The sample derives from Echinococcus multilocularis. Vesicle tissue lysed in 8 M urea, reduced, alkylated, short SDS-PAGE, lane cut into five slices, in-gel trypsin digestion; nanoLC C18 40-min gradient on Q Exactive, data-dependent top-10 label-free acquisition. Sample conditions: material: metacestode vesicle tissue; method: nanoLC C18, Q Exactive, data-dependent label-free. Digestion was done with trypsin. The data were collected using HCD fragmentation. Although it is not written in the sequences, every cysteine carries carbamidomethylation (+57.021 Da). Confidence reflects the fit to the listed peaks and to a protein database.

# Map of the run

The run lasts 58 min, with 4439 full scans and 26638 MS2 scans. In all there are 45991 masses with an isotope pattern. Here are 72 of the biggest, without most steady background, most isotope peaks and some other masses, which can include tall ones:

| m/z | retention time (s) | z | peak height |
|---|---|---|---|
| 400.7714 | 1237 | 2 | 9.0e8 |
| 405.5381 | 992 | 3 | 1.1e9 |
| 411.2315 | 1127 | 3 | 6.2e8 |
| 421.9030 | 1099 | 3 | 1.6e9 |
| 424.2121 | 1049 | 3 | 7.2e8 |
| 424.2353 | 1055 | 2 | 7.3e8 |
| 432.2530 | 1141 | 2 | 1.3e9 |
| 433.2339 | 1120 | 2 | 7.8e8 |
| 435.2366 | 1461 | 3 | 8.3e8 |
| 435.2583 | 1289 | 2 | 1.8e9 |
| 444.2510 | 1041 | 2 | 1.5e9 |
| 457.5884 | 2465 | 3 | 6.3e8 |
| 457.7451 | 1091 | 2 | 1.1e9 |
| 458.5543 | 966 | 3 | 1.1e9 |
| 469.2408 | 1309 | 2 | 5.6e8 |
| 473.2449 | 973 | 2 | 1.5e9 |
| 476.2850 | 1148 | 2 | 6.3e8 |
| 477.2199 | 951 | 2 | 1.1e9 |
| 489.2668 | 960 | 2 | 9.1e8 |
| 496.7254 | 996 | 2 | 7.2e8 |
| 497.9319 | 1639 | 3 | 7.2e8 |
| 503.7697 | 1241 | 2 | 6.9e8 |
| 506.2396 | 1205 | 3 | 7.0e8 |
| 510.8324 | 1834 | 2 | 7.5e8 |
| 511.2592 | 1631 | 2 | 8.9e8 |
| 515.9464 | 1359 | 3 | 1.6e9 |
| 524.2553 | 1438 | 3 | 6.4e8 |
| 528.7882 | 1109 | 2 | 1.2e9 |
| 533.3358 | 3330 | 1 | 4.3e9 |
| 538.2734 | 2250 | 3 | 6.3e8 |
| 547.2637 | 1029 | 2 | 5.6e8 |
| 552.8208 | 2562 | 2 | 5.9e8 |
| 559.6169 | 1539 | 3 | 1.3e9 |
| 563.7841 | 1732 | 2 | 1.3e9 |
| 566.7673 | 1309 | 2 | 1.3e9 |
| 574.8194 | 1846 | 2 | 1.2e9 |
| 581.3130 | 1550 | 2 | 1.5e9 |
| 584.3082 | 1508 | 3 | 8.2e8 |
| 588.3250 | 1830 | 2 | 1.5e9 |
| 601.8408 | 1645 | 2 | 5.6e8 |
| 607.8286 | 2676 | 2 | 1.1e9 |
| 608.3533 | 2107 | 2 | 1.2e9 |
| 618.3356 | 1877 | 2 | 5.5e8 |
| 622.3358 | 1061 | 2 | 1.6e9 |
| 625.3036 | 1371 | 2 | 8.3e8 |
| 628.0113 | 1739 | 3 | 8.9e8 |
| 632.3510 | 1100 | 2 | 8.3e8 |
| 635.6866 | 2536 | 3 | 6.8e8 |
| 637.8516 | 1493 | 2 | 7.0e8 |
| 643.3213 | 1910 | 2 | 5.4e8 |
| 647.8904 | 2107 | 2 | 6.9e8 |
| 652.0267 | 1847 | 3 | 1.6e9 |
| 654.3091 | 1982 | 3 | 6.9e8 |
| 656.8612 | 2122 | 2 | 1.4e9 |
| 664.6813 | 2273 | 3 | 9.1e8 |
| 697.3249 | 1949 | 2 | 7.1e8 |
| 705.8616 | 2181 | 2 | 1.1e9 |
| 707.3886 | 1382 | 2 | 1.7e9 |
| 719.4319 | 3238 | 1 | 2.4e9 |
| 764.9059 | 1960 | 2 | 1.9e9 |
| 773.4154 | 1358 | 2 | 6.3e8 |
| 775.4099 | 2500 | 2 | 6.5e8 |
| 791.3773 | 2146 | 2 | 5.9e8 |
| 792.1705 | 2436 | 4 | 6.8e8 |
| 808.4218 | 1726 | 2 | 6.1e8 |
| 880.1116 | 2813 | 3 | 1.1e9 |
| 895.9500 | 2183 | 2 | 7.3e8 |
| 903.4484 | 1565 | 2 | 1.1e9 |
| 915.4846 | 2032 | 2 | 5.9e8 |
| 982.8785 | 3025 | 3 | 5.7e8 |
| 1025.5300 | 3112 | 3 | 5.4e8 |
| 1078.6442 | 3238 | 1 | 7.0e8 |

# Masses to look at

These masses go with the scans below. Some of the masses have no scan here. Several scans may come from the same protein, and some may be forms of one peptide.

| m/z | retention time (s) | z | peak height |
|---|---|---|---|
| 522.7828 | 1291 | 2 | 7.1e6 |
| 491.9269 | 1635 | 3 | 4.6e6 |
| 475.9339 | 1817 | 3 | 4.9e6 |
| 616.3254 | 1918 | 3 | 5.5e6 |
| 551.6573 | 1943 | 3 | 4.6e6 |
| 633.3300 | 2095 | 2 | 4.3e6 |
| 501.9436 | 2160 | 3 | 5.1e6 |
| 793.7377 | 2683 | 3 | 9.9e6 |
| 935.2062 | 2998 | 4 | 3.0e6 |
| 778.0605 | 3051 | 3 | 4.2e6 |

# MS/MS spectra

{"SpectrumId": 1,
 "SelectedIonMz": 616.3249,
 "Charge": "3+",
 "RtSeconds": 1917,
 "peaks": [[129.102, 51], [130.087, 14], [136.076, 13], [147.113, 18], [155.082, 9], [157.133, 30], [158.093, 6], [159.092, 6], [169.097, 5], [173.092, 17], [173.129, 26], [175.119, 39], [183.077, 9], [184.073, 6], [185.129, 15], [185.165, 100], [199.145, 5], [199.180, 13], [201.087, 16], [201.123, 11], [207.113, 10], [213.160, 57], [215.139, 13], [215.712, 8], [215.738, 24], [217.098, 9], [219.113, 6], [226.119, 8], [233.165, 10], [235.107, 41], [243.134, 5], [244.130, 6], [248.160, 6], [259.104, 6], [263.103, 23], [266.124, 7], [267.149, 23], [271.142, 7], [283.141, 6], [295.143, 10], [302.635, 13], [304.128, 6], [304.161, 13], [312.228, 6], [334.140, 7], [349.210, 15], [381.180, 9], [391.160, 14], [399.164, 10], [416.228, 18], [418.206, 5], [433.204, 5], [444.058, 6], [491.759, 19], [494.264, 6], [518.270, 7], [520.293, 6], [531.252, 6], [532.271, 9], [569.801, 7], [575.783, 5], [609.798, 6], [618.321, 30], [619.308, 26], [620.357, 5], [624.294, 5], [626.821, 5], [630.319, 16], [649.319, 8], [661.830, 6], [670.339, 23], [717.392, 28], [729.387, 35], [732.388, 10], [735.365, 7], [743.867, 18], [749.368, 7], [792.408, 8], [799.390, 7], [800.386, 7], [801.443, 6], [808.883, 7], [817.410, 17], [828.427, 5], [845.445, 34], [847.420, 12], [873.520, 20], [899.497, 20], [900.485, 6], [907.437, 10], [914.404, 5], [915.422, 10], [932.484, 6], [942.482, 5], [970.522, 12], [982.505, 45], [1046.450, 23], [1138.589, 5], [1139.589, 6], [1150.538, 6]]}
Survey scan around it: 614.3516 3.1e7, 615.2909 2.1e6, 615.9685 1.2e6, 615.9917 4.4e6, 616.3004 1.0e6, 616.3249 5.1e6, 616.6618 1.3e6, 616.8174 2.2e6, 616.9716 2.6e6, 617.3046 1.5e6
First choice: VLFFSNGVHQVTVNER via the M+1 peak, probability 0.99
Source protein: Glucosidase II subunit alpha (EmuJ_000716600, A0A068Y8P5)
Ions assigned: 158.09 y(1)-NH3, 175.12 y(1), 185.17 a(2), 213.16 b(2), 259.10 int SNG, 271.14 int NGV, 304.16 y(2), 418.21 y(3), 491.76 y(8)(2+), 569.80 y(10)(2+), 618.32 y(5), 626.82 y(11)(2+), 661.83 y(12)-NH3(2+), 670.34 y(12)(2+), 717.39 y(6), 735.37 y(13)-NH3(2+), 743.87 y(13)(2+), 808.88 y(14)-NH3(2+), 817.41 y(14)(2+), 828.43 y(7)-NH3, 845.45 y(7), 847.42 b(8)-NH3, 982.51 y(8), 1138.59 y(10), 1139.59 y(10) 13C

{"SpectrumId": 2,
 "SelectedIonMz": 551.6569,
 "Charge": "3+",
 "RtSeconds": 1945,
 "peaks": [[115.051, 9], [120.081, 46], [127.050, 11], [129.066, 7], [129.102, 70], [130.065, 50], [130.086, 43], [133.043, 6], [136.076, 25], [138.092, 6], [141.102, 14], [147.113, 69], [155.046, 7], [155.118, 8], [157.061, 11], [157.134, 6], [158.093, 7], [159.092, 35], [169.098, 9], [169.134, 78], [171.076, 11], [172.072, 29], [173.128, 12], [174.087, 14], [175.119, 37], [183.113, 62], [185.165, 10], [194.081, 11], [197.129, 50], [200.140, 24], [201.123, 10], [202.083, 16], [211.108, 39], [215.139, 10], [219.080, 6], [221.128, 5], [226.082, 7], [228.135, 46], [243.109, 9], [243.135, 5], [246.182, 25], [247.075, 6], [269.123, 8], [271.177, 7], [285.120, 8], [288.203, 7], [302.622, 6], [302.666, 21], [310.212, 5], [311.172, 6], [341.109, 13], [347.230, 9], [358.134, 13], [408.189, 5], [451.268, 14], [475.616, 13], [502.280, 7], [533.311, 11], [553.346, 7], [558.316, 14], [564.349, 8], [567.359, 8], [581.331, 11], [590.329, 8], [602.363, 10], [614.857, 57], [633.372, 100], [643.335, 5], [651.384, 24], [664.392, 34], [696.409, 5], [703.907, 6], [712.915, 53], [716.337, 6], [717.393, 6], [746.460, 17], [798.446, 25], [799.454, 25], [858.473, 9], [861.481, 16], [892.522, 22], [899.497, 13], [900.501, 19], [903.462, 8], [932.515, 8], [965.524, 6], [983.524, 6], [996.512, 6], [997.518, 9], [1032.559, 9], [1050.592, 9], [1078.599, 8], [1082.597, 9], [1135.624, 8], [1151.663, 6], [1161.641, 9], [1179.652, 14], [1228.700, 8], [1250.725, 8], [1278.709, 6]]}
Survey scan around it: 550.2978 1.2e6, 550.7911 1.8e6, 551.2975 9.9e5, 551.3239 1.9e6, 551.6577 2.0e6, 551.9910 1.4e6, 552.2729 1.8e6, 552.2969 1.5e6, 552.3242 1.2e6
First choice: LNPVITRPVEWTVK via the M+1 peak, probability 0.99
Source protein: Small ribosomal subunit protein mS29 (EmuJ_001099300, A0A068YIY2)
Ions assigned: 129.10 y(1)-H2O, 130.09 y(1)-NH3, 147.11 y(1), 159.09 W immonium, 200.14 a(2), 211.11 b(2)-NH3, 228.14 b(2), 246.18 y(2), 310.21 int PVI, 311.17 int NPV, 347.23 y(3), 475.62 y(12)(3+), 533.31 y(4), 558.32 y(9)(2+), 567.36 int PVITR, 614.86 y(10)(2+), 664.39 y(11)(2+), 712.92 y(12)(2+), 858.47 y(7), 1228.70 y(10)

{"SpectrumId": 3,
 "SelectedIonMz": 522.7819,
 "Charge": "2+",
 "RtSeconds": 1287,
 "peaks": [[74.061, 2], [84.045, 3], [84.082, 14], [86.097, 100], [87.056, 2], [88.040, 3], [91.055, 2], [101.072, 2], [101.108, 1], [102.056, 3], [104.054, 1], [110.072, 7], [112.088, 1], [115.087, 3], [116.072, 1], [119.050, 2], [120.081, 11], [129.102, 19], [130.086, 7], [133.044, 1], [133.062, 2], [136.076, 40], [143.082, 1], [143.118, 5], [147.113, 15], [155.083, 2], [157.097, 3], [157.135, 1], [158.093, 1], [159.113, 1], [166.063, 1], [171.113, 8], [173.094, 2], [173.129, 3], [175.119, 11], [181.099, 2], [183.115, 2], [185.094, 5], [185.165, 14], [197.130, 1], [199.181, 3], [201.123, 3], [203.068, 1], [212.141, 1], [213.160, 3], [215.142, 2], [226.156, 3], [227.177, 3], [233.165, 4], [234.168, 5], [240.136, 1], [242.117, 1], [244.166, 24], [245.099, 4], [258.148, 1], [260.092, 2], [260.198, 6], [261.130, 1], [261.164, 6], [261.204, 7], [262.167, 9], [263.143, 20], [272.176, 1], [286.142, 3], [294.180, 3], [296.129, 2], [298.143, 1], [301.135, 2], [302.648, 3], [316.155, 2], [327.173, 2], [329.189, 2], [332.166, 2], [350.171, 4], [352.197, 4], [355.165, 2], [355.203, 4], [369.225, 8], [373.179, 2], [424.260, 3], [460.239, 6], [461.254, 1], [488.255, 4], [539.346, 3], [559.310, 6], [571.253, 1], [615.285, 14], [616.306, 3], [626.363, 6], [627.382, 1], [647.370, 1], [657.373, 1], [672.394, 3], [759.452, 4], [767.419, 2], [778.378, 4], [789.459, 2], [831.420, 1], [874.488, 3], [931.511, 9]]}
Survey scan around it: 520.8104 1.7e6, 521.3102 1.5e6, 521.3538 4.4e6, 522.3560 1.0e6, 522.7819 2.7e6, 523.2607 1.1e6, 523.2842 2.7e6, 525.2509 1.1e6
First choice: IGDSLVSEPK, probability 0.99
Source protein: Glucosidase II subunit alpha (EmuJ_000716600, A0A068Y8P5)
Ions assigned: 84.05 E-H2O immonium, 84.08 K-NH3 immonium, 86.10 L/I immonium, 88.04 D immonium, 101.11 K immonium, 102.06 E immonium, 129.10 y(1)-H2O, 130.09 y(1)-NH3, 143.12 a(2), 147.11 y(1), 171.11 b(2), 226.16 y(2)-H2O, 244.17 y(2), 258.15 a(3), 286.14 b(3), 355.17 b(4)-H2O, 460.24 y(4), 559.31 y(5), 672.39 y(6)

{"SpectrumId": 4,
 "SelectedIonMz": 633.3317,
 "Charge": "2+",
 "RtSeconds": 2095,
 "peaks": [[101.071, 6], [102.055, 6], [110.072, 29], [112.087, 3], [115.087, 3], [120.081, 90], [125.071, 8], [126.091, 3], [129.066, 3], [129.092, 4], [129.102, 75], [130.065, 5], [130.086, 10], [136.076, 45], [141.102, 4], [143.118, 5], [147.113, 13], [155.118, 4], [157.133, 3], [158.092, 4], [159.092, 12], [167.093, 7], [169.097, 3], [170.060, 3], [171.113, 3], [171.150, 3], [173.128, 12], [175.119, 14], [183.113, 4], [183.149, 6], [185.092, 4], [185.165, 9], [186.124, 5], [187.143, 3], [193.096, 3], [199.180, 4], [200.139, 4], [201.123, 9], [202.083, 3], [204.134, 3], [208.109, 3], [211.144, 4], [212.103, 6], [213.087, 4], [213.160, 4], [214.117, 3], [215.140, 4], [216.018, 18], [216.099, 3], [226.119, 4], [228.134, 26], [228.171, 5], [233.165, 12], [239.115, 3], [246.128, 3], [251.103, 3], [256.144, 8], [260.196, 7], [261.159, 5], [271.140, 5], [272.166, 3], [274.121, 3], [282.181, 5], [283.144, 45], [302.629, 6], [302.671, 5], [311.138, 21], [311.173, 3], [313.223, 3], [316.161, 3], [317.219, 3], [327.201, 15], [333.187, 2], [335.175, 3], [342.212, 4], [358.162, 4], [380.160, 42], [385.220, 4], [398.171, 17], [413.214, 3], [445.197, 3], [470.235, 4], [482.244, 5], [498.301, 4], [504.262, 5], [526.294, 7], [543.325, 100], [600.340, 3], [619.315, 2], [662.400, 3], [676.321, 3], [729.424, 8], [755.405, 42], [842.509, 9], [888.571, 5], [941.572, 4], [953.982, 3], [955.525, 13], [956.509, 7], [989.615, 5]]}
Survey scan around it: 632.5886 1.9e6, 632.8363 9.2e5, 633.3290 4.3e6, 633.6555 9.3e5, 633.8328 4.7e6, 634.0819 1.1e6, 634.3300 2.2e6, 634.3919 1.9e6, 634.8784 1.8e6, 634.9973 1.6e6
First choice: FYSIPDPIASR, probability 0.98
Source protein: Small ribosomal subunit protein mS29 (EmuJ_001099300, A0A068YIY2)
Ions assigned: 112.09 R-NH3 immonium, 120.08 F immonium, 136.08 Y immonium, 158.09 y(1)-NH3, 173.13 int SI-CO, 175.12 y(1), 183.11 int SI-H2O, 183.15 int IP-CO, 185.09 int PD-CO, 201.12 int SI, 211.14 int IP, 213.09 int PD, 251.10 int YS, 272.17 y(5)(2+), 282.18 int PIA, 283.14 a(2), 311.14 b(2), 316.16 y(3)-NH3, 333.19 y(3), 380.16 b(3)-H2O, 398.17 b(3), 526.29 y(5)-NH3, 543.33 y(5), 755.41 y(7), 955.53 y(9)

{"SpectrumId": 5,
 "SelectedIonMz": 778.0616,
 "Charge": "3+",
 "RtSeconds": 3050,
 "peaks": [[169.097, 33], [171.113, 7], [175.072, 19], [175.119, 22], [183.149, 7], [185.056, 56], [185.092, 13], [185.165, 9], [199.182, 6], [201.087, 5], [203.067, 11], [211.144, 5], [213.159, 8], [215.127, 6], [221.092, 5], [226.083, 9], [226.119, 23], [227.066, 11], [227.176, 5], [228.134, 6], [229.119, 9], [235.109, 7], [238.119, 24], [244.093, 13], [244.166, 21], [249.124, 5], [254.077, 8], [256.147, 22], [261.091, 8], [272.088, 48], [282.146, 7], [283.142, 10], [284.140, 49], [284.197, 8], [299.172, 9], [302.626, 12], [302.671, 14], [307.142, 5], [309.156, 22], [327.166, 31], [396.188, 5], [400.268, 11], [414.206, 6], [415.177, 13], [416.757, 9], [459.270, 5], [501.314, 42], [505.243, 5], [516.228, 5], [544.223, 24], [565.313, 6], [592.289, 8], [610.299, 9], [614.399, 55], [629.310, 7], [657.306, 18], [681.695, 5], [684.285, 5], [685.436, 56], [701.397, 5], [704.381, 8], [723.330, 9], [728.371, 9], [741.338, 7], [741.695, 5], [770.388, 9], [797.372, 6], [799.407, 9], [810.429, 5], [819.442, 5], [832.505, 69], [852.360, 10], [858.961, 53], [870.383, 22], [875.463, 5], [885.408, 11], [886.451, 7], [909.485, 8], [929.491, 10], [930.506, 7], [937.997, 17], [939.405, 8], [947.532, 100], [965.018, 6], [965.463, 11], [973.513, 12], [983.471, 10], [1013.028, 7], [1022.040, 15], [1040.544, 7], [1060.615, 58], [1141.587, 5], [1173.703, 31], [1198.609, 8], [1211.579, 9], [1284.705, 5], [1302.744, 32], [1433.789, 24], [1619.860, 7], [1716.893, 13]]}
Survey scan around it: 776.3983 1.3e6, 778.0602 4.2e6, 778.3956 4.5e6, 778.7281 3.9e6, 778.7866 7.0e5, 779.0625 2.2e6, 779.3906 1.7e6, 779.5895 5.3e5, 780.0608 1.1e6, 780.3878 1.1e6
First choice: DSSPAGTPWMELIDFAITRPK, probability 0.99
Source protein: Small ribosomal subunit protein mS29 (EmuJ_001099300, A0A068YIY2)
Ions assigned: 169.10 int PA, 175.07 a(2), 185.06 b(2)-H2O, 185.09 int SP, 199.18 int LI-CO, 203.07 b(2), 226.12 int PAG, 227.18 int LI, 229.12 int ID, 244.17 y(2), 261.09 int ME, 272.09 b(3)-H2O, 284.14 int PW, 327.17 int PAGT, 400.27 y(3), 415.18 int PWM, 416.76 y(7)(2+), 501.31 y(4), 516.23 int TPWM, 544.22 int PWME, 610.30 int PAGTPW, 614.40 y(5), 657.31 int PWMEL, 681.70 y(18)(3+), 685.44 y(6), 770.39 int PWMELI, 810.43 y(13)(2+), 832.51 y(7), 858.96 y(14)(2+), 909.49 y(15)(2+), 929.49 y(16)-NH3(2+), 930.51 y(8)-NH3, 938.00 y(16)(2+), 947.53 y(8), 973.51 y(17)(2+), 1013.03 y(18)-H2O(2+), 1022.04 y(18)(2+), 1060.62 y(9), 1173.70 y(10), 1302.74 y(11), 1433.79 y(12), 1619.86 y(13)

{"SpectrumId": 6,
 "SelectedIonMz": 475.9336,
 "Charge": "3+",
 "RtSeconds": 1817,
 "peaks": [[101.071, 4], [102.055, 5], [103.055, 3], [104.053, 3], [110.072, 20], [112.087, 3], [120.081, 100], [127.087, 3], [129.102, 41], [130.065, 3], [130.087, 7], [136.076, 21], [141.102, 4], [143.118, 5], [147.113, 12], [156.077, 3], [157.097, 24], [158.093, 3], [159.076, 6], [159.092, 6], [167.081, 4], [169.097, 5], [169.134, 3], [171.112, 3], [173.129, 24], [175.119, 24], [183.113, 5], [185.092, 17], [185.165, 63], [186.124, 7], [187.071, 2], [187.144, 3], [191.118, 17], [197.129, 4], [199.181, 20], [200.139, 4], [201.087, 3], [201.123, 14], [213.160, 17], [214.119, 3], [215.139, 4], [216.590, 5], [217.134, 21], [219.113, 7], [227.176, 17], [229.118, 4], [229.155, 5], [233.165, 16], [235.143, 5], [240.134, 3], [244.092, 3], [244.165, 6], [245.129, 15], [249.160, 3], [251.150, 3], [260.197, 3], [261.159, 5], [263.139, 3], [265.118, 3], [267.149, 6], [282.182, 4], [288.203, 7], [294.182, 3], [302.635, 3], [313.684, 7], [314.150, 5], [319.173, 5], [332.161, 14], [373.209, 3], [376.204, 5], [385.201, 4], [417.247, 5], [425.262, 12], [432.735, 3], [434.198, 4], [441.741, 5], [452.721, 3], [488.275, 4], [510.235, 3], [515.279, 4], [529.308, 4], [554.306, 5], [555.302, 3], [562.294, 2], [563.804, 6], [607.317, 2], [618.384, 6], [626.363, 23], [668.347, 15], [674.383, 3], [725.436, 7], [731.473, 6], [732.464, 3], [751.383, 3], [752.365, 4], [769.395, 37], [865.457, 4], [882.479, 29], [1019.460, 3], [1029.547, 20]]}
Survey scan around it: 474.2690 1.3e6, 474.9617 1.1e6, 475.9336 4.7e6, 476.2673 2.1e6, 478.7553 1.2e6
First choice: VISPFLTNEHLR, probability 0.99
Source protein: Small ribosomal subunit protein mS29 (EmuJ_001099300, A0A068YIY2)
Ions assigned: 102.06 E immonium, 110.07 H immonium, 112.09 R-NH3 immonium, 120.08 F immonium, 157.10 int SP-CO, 158.09 y(1)-NH3, 167.08 int SP-H2O, 173.13 int IS-CO, 175.12 y(1), 183.11 int IS-H2O, 185.09 int SP, 185.17 a(2), 187.14 int LT-CO, 197.13 int LT-H2O, 201.12 int IS, 213.16 b(2), 215.14 int LT, 217.13 int PF-CO, 233.17 int FL-CO, 244.09 int NE, 245.13 int PF, 251.15 int HL, 261.16 int FL, 282.18 b(3)-H2O, 288.20 y(2), 314.15 int SPF-H2O, 332.16 int SPF, 376.20 y(9)(3+), 385.20 y(6)(2+), 425.26 y(3), 432.74 y(7)-H2O(2+), 441.74 y(7)(2+), 515.28 y(8)(2+), 554.31 y(4), 563.80 y(9)(2+), 607.32 y(10)(2+), 668.35 y(5), 751.38 y(6)-H2O, 752.37 y(6)-NH3, 769.40 y(6), 865.46 y(7)-NH3, 882.48 y(7), 1029.55 y(8)

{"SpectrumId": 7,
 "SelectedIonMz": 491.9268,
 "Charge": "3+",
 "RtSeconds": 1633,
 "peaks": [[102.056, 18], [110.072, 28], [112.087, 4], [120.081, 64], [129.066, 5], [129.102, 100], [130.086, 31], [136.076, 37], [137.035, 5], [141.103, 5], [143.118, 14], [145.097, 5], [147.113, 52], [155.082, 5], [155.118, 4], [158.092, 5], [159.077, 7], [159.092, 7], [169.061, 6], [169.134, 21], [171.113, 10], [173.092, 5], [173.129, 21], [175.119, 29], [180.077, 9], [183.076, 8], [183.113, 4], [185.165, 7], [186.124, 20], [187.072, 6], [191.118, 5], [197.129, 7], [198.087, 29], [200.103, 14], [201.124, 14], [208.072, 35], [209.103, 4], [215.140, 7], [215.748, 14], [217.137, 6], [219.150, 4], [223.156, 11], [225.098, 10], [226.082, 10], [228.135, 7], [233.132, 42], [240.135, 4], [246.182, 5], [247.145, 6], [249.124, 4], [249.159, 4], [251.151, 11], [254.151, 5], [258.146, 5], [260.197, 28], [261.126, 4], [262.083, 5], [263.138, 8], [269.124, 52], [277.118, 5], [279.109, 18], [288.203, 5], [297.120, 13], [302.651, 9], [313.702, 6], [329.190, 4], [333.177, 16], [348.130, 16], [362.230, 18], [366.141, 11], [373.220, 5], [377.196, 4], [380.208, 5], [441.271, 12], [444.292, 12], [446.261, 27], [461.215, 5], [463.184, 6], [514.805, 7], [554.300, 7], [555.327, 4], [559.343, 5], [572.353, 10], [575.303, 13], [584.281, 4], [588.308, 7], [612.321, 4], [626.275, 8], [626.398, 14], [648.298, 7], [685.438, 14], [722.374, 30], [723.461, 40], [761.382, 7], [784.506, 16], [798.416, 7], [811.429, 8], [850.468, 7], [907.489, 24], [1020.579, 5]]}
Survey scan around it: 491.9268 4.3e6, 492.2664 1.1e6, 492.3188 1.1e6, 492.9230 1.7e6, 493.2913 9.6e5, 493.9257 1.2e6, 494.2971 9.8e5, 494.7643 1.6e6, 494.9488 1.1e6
First choice: unknown

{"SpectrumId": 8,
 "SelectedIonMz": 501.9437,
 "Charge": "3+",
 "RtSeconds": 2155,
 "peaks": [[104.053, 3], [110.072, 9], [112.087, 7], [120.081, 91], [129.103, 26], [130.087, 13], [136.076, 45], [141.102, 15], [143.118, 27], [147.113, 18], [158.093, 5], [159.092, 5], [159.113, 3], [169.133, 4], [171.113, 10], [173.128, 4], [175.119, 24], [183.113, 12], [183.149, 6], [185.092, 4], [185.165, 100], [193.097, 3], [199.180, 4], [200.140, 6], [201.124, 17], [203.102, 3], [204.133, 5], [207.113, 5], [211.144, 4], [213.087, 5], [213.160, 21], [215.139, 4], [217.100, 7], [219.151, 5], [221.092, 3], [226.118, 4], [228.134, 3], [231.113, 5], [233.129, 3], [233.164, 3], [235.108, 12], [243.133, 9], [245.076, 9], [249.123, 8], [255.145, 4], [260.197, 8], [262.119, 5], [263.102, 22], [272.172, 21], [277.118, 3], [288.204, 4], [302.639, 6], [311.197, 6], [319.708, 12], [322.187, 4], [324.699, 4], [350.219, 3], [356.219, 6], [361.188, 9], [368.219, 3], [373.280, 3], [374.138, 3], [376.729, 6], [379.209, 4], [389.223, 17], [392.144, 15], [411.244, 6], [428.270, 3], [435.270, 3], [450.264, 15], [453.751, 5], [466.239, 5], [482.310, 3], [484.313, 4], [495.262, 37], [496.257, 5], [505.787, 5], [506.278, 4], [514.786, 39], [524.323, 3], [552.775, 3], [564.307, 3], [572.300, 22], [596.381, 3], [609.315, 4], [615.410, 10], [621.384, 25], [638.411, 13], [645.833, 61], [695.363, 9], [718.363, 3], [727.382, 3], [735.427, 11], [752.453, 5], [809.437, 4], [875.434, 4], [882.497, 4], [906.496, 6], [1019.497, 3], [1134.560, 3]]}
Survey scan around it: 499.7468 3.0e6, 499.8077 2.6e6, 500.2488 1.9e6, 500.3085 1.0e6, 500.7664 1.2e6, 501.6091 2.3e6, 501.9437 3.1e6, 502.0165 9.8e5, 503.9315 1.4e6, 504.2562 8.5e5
First choice: LVFDEFNPIRPR via the M+1 peak, probability 0.99
Source protein: Glucosidase II subunit alpha (EmuJ_000716600, A0A068Y8P5)
Ions assigned: 112.09 R-NH3 immonium, 120.08 F immonium, 158.09 y(1)-NH3, 175.12 y(1), 183.15 int PI-CO, 185.17 a(2), 211.14 int PI, 213.16 b(2), 235.11 int FD-CO, 245.08 int DE, 249.12 int EF-CO, 255.15 y(2)-NH3, 262.12 int FN, 263.10 int FD, 272.17 y(2), 277.12 int EF, 311.20 y(5)-NH3(2+), 319.71 y(5)(2+), 368.22 y(6)-NH3(2+), 374.14 int FDE-H2O, 376.73 y(6)(2+), 392.14 int FDE, 411.24 y(3)-NH3, 428.27 y(3), 450.26 y(7)(2+), 506.28 y(8)-NH3(2+), 514.79 y(8)(2+), 572.30 y(9)(2+), 621.38 y(5)-NH3, 638.41 y(5), 645.83 y(10)(2+), 695.36 y(11)(2+), 735.43 y(6)-NH3, 752.45 y(6), 882.50 y(7)-NH3

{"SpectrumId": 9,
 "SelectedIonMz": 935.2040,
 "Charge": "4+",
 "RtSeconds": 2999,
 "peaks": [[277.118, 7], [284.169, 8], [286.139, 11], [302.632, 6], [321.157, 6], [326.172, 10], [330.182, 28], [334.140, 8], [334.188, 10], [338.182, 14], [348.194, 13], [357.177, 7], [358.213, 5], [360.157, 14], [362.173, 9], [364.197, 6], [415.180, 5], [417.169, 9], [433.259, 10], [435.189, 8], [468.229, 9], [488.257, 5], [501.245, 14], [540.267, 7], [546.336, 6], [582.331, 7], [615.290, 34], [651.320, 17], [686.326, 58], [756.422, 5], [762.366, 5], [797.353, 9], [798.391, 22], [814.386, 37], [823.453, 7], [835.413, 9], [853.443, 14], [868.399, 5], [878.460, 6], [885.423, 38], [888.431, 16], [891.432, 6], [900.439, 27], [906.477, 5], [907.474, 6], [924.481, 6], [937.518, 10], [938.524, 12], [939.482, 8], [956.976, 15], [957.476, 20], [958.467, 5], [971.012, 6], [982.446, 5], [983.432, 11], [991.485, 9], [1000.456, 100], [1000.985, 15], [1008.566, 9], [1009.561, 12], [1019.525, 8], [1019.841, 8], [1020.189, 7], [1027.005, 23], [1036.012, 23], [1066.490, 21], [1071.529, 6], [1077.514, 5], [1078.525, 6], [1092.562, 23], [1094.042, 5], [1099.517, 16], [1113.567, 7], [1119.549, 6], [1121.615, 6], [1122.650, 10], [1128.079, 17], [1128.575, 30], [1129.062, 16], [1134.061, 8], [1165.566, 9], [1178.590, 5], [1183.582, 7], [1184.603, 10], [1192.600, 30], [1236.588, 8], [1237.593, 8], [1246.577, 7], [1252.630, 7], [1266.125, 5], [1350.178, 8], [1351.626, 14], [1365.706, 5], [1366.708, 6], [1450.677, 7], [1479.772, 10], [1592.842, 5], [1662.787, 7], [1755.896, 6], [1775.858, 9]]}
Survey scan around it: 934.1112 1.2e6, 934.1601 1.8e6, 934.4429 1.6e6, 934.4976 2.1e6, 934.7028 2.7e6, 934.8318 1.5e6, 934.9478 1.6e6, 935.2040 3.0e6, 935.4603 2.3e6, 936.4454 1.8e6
First choice: GFETMDPFIPVHVLNYTPVEVDAVMHFYAQNR via the M+1 peak, probability 0.99
Source protein: Small ribosomal subunit protein mS29 (EmuJ_001099300, A0A068YIY2)
Ions assigned: 286.14 int VDA, 326.17 int PVE, 334.14 b(3), 334.19 int PVH, 358.21 int PFI, 360.16 int DPF, 362.17 int YTP, 415.18 int EVDA, 433.26 int PVHV, 435.19 b(4), 468.23 y(7)(2+), 488.26 y(4), 540.27 int PVEVD, 651.32 y(5), 686.33 b(12)(2+), 798.39 y(6), 888.43 y(15)(2+), 1019.53 y(26)(3+), 1066.49 y(8), 1077.51 y(18)(2+), 1134.06 y(19)(2+), 1165.57 y(9), 1183.58 y(20)(2+), 1184.60 b(21)-H2O(2+), 1236.59 y(10), 1237.59 y(10) 13C, 1350.18 y(23)(2+), 1351.63 y(11), 1450.68 y(12), 1775.86 y(15)

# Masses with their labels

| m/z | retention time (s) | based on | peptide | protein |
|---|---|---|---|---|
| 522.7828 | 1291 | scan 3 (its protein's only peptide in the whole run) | IGDSLVSEPK | Glucosidase II subunit alpha (A0A068Y8P5) (rests on one peptide) |
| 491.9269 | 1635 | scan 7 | unassigned | - |
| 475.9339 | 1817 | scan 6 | VISPFLTNEHLR | Small ribosomal subunit protein mS29 (A0A068YIY2) |
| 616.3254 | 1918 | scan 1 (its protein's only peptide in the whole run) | VLFFSNGVHQVTVNER via the M+1 peak | Glucosidase II subunit alpha (A0A068Y8P5) (rests on one peptide) |
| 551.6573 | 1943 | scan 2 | LNPVITRPVEWTVK via the M+1 peak | Small ribosomal subunit protein mS29 (A0A068YIY2) |
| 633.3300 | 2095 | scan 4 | FYSIPDPIASR | Small ribosomal subunit protein mS29 (A0A068YIY2) |
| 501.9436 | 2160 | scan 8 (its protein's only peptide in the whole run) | LVFDEFNPIRPR via the M+1 peak | Glucosidase II subunit alpha (A0A068Y8P5) (rests on one peptide) |
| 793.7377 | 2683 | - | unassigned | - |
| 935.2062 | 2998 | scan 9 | GFETMDPFIPVHVLNYTPVEVDAVMHFYAQNR via the M+1 peak | Small ribosomal subunit protein mS29 (A0A068YIY2) |
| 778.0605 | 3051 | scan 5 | DSSPAGTPWMELIDFAITRPK | Small ribosomal subunit protein mS29 (A0A068YIY2) |

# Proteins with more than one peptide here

- Scans 1, 3 and 8: 3 peptides of Glucosidase II subunit alpha (EmuJ_000716600, A0A068Y8P5). These scans cover residues 89-100, 105-114 and 146-161 of its 955 residues.
- Scans 2, 4, 5, 6 and 9: 5 peptides of Small ribosomal subunit protein mS29 (EmuJ_001099300, A0A068YIY2). These scans cover residues 54-76, 199-233 and 335-366 of its 400 residues.